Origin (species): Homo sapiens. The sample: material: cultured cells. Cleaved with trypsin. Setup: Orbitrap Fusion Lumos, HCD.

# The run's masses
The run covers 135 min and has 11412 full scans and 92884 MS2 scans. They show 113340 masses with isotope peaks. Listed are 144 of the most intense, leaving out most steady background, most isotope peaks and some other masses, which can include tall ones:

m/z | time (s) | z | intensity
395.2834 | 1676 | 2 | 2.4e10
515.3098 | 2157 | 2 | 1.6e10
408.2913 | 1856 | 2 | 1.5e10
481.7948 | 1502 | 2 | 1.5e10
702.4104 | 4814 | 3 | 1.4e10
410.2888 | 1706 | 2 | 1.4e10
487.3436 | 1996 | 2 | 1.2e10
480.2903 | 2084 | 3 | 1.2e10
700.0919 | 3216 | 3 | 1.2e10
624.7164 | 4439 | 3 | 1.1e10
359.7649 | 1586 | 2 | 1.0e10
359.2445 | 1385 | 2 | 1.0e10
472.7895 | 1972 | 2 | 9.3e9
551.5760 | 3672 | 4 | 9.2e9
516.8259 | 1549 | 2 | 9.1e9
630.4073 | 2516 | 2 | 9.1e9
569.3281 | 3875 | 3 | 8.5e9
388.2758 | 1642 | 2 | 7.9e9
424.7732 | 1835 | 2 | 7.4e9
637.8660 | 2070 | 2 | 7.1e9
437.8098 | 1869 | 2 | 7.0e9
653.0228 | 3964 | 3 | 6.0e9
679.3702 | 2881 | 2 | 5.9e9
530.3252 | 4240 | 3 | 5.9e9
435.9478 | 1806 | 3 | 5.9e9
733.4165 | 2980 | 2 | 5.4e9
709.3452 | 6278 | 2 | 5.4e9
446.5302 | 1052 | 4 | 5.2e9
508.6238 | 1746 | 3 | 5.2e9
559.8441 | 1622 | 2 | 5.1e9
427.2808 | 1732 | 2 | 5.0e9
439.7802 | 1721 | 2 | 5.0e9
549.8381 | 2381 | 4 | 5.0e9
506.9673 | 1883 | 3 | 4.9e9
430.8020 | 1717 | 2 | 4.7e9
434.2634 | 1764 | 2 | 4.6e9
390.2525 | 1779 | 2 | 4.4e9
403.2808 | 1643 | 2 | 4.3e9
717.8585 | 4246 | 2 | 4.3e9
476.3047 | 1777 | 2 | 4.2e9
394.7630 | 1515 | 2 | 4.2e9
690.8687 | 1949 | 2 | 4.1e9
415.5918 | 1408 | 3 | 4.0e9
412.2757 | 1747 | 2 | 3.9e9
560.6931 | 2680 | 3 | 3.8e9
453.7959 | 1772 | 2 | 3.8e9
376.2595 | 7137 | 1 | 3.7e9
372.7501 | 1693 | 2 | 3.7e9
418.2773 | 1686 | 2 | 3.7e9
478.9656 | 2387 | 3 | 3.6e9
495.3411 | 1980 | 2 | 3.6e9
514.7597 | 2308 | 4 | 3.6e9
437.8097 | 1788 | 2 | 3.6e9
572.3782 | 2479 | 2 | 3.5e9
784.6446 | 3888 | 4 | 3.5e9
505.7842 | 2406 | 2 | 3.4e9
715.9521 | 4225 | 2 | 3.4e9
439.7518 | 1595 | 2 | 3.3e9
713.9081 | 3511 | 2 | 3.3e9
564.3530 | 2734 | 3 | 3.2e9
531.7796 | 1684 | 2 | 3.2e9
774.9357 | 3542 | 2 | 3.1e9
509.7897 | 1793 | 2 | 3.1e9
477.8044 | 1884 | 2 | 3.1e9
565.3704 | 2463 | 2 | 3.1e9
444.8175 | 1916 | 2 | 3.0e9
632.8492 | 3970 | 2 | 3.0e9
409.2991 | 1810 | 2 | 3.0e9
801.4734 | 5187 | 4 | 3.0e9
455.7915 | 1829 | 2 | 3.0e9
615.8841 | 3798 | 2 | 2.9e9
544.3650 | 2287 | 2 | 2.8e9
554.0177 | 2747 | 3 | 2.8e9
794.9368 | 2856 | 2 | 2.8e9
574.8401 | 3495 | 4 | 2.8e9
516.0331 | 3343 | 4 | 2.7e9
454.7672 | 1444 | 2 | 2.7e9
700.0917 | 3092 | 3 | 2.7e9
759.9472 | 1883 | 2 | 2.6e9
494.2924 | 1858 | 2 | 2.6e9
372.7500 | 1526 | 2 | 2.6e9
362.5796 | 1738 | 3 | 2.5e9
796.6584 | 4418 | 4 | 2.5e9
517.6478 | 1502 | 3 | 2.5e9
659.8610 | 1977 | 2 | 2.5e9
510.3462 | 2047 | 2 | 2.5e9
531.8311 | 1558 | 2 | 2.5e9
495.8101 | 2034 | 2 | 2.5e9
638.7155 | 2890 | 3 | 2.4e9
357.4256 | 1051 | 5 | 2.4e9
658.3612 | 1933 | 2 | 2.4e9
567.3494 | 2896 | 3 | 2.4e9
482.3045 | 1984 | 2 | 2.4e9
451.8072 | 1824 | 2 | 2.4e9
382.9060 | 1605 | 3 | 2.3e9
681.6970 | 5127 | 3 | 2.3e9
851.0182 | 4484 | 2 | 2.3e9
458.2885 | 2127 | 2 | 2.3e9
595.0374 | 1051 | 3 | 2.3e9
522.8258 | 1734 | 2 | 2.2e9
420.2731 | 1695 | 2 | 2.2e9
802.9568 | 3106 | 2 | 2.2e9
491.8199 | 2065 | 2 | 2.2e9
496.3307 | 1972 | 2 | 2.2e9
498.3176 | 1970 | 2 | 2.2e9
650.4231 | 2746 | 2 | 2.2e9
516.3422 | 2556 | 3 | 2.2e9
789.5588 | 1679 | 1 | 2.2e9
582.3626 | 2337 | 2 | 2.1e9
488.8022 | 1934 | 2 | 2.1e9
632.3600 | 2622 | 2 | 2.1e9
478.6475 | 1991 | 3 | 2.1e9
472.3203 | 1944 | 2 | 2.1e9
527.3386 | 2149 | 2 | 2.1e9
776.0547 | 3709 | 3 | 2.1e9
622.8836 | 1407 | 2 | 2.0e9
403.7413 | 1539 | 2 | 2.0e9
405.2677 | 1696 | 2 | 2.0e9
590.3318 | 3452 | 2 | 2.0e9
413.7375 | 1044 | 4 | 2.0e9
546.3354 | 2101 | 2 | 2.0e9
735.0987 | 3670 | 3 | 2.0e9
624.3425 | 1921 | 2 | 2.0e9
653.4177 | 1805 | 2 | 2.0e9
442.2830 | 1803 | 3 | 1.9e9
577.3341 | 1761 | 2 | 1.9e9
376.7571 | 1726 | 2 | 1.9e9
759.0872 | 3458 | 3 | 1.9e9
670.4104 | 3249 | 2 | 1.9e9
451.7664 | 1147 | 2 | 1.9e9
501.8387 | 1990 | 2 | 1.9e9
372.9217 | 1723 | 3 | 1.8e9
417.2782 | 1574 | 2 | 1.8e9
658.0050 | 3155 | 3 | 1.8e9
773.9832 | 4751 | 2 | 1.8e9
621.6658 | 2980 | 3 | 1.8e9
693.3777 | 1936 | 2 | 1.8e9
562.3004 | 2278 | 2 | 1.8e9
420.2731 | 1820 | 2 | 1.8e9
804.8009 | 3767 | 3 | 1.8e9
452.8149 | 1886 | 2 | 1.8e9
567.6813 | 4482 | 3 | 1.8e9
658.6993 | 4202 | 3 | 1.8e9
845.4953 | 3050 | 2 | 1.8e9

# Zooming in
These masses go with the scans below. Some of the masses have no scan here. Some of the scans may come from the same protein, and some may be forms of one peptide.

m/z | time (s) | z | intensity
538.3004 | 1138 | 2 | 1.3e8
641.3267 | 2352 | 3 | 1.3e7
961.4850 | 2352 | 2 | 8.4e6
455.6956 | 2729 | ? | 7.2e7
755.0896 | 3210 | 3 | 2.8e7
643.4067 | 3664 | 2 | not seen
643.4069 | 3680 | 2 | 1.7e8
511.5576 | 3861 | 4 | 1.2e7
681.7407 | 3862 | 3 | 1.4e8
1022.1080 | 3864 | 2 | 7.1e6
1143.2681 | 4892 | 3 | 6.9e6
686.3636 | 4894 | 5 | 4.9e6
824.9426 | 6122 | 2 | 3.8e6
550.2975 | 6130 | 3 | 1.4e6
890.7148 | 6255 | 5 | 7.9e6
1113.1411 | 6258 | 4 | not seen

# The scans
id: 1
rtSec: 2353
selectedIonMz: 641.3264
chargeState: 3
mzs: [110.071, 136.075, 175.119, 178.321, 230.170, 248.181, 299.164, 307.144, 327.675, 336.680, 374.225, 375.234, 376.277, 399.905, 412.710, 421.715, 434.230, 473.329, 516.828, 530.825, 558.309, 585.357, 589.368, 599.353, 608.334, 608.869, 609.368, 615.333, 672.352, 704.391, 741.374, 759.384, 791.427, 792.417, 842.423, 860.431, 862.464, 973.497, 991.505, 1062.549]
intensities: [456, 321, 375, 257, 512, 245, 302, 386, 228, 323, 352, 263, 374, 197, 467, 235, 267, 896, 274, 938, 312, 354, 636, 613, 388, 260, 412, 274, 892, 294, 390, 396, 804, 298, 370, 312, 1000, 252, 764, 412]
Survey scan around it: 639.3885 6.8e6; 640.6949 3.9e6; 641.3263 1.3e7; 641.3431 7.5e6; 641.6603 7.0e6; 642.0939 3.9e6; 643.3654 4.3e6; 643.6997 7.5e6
Peaks accounted for: 175.12 y(1), 230.17 intact tag, 374.23 b(2), 375.23 y(3), 558.31 b(4), 589.37 y(5), 615.33 b(5), 672.35 b(6), 704.39 y(6), 741.37 b(7)-H2O, 759.38 b(7), 791.43 y(7), 842.42 b(8)-H2O, 860.43 b(8), 862.46 y(8), 973.50 y(9)-H2O, 991.51 y(9), 1062.55 y(10)
Proposed peptides:
- [TMT6plex]-GSPSGGSTAEASDTLSIR (99%)

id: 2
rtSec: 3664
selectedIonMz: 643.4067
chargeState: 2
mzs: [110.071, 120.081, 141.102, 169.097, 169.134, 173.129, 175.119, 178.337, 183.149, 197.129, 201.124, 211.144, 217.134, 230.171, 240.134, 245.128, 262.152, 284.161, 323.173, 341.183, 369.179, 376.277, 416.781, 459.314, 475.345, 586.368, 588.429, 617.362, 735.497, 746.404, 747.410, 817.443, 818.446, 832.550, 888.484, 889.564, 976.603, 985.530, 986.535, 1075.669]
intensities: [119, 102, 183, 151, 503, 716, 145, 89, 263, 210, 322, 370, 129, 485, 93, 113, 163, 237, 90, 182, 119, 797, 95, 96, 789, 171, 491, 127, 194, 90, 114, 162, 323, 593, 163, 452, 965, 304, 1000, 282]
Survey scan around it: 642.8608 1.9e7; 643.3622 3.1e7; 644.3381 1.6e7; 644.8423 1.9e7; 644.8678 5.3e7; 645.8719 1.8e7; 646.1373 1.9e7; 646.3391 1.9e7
Peaks accounted for: 120.08 immonium F, 169.13 int. PV-CO, 183.15 a(2), 197.13 int. PV, 211.14 b(2), 217.13 int. PF-CO, 230.17 intact tag, 245.13 int. PF, 284.16 int. PVS, 341.18 int. PVSG, 376.28 y(1), 416.78 y(5)^2+, 475.35 y(2), 588.43 y(3), 735.50 y(4), 832.55 y(5), 889.56 y(6), 976.60 y(7), 1075.67 y(8)
Proposed peptides:
- IPVSGPFLVK[TMT6plex] (99%)

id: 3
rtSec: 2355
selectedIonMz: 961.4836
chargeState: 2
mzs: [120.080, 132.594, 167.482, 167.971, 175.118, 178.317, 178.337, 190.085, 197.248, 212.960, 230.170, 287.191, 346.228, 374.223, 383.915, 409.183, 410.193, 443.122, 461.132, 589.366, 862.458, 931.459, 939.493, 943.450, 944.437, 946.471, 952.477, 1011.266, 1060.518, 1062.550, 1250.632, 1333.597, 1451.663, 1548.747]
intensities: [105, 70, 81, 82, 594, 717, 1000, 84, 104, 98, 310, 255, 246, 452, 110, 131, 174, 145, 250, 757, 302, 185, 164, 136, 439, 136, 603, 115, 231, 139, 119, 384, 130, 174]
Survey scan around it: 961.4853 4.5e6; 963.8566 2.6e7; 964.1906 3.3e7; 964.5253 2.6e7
The same neutral mass as scan 1, in a different charge state and at about the same time. The peaks in common include scan 1's b(2), y(1), y(5), y(8) and y(10).
Peaks accounted for: 175.12 y(1), 230.17 intact tag, 287.19 b(1), 346.23 a(2), 374.22 b(2), 589.37 y(5), 862.46 y(8), 931.46 b(9), 952.48 precursor-H2O^2+, 1060.52 b(10), 1062.55 y(10), 1250.63 y(12), 1333.60 b(13), 1548.75 y(16)
Proposed peptides:
- [TMT6plex]-GSPSGGSTAEASDTLSIR (90%)

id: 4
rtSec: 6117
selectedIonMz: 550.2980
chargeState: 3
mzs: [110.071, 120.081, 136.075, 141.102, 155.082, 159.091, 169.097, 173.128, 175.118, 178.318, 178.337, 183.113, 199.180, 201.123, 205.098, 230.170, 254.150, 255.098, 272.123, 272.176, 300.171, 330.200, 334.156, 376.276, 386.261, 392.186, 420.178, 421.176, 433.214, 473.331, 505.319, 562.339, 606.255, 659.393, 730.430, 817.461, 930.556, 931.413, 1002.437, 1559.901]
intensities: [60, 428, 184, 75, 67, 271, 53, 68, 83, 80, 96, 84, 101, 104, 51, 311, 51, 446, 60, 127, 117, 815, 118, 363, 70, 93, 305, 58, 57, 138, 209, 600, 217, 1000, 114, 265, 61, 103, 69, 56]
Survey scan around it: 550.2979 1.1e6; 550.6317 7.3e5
Peaks accounted for: 120.08 immonium F, 141.10 int. AP-CO, 155.08 int. PG, 159.09 immonium W, 169.10 int. AP, 173.13 int. IS-CO, 183.11 int. IS-H2O, 201.12 int. IS, 230.17 intact tag, 255.10 b(2)-H2O, 272.18 int. WL-CO, 300.17 int. WL, 330.20 y(4)^2+, 334.16 int. FW, 376.28 y(1), 392.19 a(3), 420.18 b(3), 505.32 y(2), 562.34 y(3), 606.26 b(4), 659.39 y(4), 730.43 y(5), 817.46 y(6)
Proposed peptides:
- [Acetyl]-TEFWLISAPGEK[TMT6plex] (99%)

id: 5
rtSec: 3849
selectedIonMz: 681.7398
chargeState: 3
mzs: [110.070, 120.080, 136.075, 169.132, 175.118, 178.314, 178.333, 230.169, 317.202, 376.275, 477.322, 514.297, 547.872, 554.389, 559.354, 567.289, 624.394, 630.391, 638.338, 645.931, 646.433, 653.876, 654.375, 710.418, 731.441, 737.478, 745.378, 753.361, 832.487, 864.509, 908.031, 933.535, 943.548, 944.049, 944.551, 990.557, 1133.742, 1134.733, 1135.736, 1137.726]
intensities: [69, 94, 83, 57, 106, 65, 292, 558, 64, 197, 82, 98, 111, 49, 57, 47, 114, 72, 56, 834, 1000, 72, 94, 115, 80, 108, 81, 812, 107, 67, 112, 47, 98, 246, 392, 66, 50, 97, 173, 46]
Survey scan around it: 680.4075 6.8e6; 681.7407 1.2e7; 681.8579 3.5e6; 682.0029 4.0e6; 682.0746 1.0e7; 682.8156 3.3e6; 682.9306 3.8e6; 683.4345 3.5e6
Peaks accounted for: 120.08 immonium F, 136.08 immonium Y, 230.17 intact tag, 317.20 b(1), 376.28 y(1), 477.32 y(2), 547.87 y(5)^2+, 554.39 int. PVK[TMT6plex], 624.39 y(3), 638.34 b(4), 645.93 y(7)^2+, 646.43 y(7)^2+ M+1, 653.88 b(8)^2+, 654.38 b(8)^2+ M+1, 710.42 b(9)^2+, 737.48 y(4), 753.36 b(5)
Proposed peptides:
- [TMT6plex]-STGYDPVK[TMT6plex]LFTK[TMT6plex] (99%)

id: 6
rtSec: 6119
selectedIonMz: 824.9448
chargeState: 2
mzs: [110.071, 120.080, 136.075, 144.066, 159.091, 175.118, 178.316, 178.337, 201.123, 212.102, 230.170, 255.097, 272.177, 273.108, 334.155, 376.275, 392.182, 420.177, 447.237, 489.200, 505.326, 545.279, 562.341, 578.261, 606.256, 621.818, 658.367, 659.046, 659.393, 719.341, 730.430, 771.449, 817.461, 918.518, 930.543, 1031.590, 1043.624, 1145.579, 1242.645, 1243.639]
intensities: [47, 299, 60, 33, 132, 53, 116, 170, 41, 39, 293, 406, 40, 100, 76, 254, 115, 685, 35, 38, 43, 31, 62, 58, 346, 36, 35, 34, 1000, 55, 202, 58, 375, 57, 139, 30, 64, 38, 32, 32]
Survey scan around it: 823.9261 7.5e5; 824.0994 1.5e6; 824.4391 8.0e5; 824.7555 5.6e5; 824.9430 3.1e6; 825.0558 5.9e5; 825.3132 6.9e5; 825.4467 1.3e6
The same neutral mass as scan 4, in a different charge state and at about the same time. The peaks in common include that scan's b(3), b(4), y(1), y(3), y(4), y(5) and y(6).
Peaks accounted for: 120.08 immonium F, 144.07 b(1), 159.09 immonium W, 201.12 int. IS, 230.17 intact tag, 255.10 b(2)-H2O, 273.11 b(2), 334.16 int. FW, 376.28 y(1), 392.18 a(3), 420.18 b(3), 447.24 int. FWL, 562.34 y(3), 578.26 a(4), 606.26 b(4), 659.39 y(4), 719.34 b(5), 730.43 y(5), 817.46 y(6), 930.54 y(7), 1043.62 y(8)
Proposed peptides:
- [Acetyl]-TEFWLISAPGEK[TMT6plex] (99%)

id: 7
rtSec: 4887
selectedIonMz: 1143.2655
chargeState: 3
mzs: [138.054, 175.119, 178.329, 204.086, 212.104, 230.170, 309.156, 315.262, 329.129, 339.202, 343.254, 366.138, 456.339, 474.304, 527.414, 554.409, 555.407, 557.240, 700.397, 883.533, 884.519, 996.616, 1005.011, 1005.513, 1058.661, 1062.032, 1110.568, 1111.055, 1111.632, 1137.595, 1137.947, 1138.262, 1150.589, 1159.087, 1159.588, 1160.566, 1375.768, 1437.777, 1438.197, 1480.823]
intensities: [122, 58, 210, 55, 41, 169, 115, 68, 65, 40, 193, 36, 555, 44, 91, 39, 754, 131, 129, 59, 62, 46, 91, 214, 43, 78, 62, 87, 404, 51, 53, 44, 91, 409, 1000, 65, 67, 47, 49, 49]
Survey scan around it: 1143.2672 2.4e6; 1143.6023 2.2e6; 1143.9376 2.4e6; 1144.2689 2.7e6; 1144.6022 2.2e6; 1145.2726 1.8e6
Peaks accounted for: 175.12 y(1), 212.10 int. PN, 230.17 intact tag, 309.16 int. PPN, 315.26 a(1), 329.13 int. PC[Carbamidomethyl]A, 343.25 b(1), 456.34 b(2), 474.30 y(4), 527.41 a(3), 555.41 b(3), 557.24 int. PC[Carbamidomethyl]ALD, 700.40 y(6), 883.53 b(6), 996.62 b(7), 1005.01 y(15)^2+, 1005.51 y(15)^2+ M+1, 1062.03 y(16)^2+, 1110.57 y(17)^2+, 1111.63 b(8), 1137.60 precursor-NH3^3+, 1159.09 y(18)^2+, 1159.59 y(18)^2+ M+1, 1375.77 y(10)
Proposed peptides:
- [TMT6plex]-LLVPC[Carbamidomethyl]ALDPPNPNC[Carbamidomethyl]YVC[Carbamidomethyl]ASK[TMT6plex]PEVTVR (99%)

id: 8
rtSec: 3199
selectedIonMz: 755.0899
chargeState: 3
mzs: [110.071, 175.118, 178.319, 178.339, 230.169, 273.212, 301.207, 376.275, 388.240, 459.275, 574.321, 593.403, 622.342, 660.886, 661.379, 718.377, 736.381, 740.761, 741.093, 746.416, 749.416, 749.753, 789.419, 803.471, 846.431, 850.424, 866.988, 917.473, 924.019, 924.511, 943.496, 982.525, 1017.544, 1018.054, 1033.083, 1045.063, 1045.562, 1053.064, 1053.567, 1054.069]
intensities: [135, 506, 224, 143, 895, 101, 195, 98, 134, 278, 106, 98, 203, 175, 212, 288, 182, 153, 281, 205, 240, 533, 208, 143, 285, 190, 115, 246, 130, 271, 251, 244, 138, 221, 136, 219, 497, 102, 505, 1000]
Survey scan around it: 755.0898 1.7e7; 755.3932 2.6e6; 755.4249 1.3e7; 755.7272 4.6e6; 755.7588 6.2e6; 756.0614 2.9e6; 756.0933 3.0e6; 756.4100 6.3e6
Peaks accounted for: 175.12 y(1), 230.17 intact tag, 273.21 a(1), 301.21 b(1), 388.24 b(2), 459.28 b(3), 622.34 b(4), 660.89 b(8)^2+, 718.38 b(5)-H2O, 736.38 b(5), 746.42 b(10)^2+, 749.42 precursor-NH3^3+, 749.75 precursor-NH3^3+ M+1, 850.42 b(6), 866.99 b(12)^2+, 924.02 b(13)^2+, 943.50 y(8), 1045.06 b(15)^2+, 1045.56 b(15)^2+ M+1
Proposed peptides:
- [TMT6plex]-ASAYNNLK[TMT6plex]GNLQNLER (99%)

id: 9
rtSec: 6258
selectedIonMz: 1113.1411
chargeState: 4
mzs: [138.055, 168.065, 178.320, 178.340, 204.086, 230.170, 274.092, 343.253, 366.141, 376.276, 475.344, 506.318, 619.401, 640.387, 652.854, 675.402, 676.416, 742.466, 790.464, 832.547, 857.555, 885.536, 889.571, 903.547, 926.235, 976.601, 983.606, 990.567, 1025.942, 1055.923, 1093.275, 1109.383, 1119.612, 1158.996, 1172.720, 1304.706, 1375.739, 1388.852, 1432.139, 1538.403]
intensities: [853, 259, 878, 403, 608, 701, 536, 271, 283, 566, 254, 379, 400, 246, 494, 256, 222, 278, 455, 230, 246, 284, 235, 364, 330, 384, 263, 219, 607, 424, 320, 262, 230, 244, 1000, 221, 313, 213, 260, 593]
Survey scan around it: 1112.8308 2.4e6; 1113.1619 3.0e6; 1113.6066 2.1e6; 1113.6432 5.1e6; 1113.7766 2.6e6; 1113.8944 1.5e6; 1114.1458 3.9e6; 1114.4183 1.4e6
Compared with scan 2, this peptide measures about 3163.74 Da heavier. The peaks in common include that scan's y(1), y(2), y(5), y(6) and y(7).
Peaks accounted for: 230.17 intact tag, 343.25 b(1), 376.28 y(1), 475.34 y(2), 506.32 b(2), 619.40 b(3), 676.42 b(4), 790.46 b(5), 832.55 y(5), 857.56 y(12)^2+, 885.54 b(6)-H2O, 889.57 y(6), 903.55 b(6), 976.60 y(7), 990.57 b(7), 1093.28 b(24)^3+, 1119.61 b(8), 1172.72 y(9), 1304.71 b(10), 1375.74 b(11)
Proposed peptides:
- [TMT6plex]-LYIGNLSENAAPSDLESIFK[TMT6plex]DAK[TMT6plex]IPVSGPFLVK[TMT6plex] (99%)

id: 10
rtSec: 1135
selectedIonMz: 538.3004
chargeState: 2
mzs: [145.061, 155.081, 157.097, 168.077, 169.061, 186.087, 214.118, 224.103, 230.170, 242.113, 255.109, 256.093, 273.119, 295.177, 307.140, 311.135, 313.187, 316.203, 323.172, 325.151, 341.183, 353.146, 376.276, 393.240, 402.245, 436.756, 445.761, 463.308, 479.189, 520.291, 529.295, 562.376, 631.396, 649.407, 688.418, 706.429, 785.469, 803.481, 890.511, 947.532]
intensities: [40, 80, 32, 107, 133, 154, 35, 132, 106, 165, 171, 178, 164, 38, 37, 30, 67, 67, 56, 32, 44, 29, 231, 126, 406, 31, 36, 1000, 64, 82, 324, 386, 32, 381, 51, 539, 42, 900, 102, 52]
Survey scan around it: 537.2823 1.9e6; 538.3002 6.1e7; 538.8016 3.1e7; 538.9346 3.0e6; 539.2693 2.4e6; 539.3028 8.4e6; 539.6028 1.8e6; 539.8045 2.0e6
Peaks accounted for: 145.06 int. GS, 155.08 int. PG, 168.08 b(2)-H2O, 169.06 b(2)-NH3, 186.09 b(2), 224.10 int. GSP-H2O, 230.17 intact tag, 242.11 int. GSP, 255.11 b(3)-H2O, 256.09 b(3)-NH3, 273.12 b(3), 316.20 y(4)-H2O^2+, 341.18 int. PGSV, 353.15 b(4)-NH3, 376.28 y(1), 393.24 y(6)-H2O^2+, 402.25 y(6)^2+, 436.76 y(7)-H2O^2+, 445.76 y(7)^2+, 463.31 y(2), 529.30 precursor-H2O^2+, 562.38 y(3), 631.40 y(4)-H2O, 649.41 y(4), 688.42 y(5)-H2O, 706.43 y(5), 785.47 y(6)-H2O, 803.48 y(6), 890.51 y(7), 947.53 y(8)
Proposed peptides:
- QGSPGSVSK[TMT6plex] (99%)

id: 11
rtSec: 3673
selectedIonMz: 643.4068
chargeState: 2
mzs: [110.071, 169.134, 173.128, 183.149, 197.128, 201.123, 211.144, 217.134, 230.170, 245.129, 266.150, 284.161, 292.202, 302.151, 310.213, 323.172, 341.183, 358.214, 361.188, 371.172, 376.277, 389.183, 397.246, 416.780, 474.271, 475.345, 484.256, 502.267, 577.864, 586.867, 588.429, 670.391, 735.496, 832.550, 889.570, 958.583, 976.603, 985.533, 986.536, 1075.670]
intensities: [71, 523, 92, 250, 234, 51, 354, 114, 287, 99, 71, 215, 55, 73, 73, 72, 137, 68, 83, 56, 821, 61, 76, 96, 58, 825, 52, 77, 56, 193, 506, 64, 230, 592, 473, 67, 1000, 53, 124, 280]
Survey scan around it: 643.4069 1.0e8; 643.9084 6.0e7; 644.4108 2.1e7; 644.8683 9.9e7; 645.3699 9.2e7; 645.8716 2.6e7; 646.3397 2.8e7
Same precursor as scan 2 and at about the same time. Shared peaks include scan 2's y(2), y(3), y(4), y(5), y(5)^2+, y(6), y(7) and y(8).
Peaks accounted for: 169.13 int. PV-CO, 183.15 a(2), 197.13 int. PV, 211.14 b(2), 217.13 int. PF-CO, 230.17 intact tag, 245.13 int. PF, 266.15 int. PVS-H2O, 284.16 int. PVS, 292.20 b(3)-H2O, 302.15 int. GPF, 310.21 b(3), 341.18 int. PVSG, 358.21 int. PFL, 376.28 y(1), 389.18 int. SGPF, 397.25 b(4), 416.78 y(5)^2+, 475.35 y(2), 577.86 y(9)-H2O^2+, 586.87 y(9)^2+, 588.43 y(3), 735.50 y(4), 832.55 y(5), 889.57 y(6), 976.60 y(7), 1075.67 y(8)
Proposed peptides:
- IPVSGPFLVK[TMT6plex] (99%)

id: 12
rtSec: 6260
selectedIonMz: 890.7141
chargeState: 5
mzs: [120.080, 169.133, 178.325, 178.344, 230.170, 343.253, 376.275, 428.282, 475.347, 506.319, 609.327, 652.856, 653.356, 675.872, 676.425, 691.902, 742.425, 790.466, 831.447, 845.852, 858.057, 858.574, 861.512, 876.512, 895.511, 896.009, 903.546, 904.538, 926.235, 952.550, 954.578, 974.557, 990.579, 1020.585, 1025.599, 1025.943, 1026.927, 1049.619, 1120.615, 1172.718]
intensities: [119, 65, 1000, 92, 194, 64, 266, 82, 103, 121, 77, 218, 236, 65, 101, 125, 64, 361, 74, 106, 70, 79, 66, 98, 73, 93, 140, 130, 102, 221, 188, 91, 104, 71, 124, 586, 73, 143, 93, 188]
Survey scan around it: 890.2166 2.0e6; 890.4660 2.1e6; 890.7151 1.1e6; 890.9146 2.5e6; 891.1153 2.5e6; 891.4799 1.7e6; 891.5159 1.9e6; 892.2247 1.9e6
Same neutral mass as scan 9, at another charge and at about the same time. The peaks in common include that scan's b(2), b(4), b(5), b(6), b(7), y(1), y(2) and y(9).
Peaks accounted for: 120.08 immonium F, 230.17 intact tag, 343.25 b(1), 376.28 y(1), 475.35 y(2), 506.32 b(2), 676.43 b(4), 790.47 b(5), 903.55 b(6), 990.58 b(7), 1025.60 y(22)^3+, 1172.72 y(9)
Proposed peptides:
- [TMT6plex]-LYIGNLSENAAPSDLESIFK[TMT6plex]DAK[TMT6plex]IPVSGPFLVK[TMT6plex] (90%)

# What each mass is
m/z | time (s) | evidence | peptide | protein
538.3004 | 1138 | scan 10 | QGSPGSVSK[TMT6plex] | IGF2BP3
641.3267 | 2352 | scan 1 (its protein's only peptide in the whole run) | [TMT6plex]-GSPSGGSTAEASDTLSIR | NHSL3 (rests on one peptide)
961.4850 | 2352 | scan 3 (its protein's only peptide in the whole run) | [TMT6plex]-GSPSGGSTAEASDTLSIR | NHSL3 (rests on one peptide)
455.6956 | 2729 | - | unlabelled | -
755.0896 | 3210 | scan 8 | [TMT6plex]-ASAYNNLK[TMT6plex]GNLQNLER | ATP6V1C1
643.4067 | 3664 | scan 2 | IPVSGPFLVK[TMT6plex] | IGF2BP3
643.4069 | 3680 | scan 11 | IPVSGPFLVK[TMT6plex] | IGF2BP3
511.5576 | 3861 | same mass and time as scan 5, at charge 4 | [TMT6plex]-STGYDPVK[TMT6plex]LFTK[TMT6plex] | UBA2
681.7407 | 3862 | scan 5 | [TMT6plex]-STGYDPVK[TMT6plex]LFTK[TMT6plex] | UBA2
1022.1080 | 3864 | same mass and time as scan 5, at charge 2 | [TMT6plex]-STGYDPVK[TMT6plex]LFTK[TMT6plex] | UBA2
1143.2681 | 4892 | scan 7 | [TMT6plex]-LLVPC[Carbamidomethyl]ALDPPNPNC[Carbamidomethyl]YVC[Carbamidomethyl]ASK[TMT6plex]PEVTVR | UBA2
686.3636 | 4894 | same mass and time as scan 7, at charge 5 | [TMT6plex]-LLVPC[Carbamidomethyl]ALDPPNPNC[Carbamidomethyl]YVC[Carbamidomethyl]ASK[TMT6plex]PEVTVR | UBA2
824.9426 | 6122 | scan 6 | [Acetyl]-TEFWLISAPGEK[TMT6plex] | ATP6V1C1
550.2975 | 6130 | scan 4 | [Acetyl]-TEFWLISAPGEK[TMT6plex] | ATP6V1C1
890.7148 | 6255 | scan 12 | [TMT6plex]-LYIGNLSENAAPSDLESIFK[TMT6plex]DAK[TMT6plex]IPVSGPFLVK[TMT6plex] | IGF2BP3
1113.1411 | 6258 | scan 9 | [TMT6plex]-LYIGNLSENAAPSDLESIFK[TMT6plex]DAK[TMT6plex]IPVSGPFLVK[TMT6plex] | IGF2BP3

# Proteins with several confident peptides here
- Scans 2, 9, 10, 11 and 12: 3 peptides of Insulin-like growth factor 2 mRNA-binding protein 3 (IGF2BP3, O00425). These scans cover residues 4-36 and 182-190 of its 579 residues.
- Scans 4, 6 and 8: 2 peptides of V-type proton ATPase subunit C 1 (ATP6V1C1, P21283). These scans cover residues 2-13 and 140-155 of its 382 residues.
- Scans 5 and 7: 2 peptides of SUMO-activating enzyme subunit 2 (UBA2, Q9UBT2). These scans cover residues 246-257 and 428-453 of its 640 residues.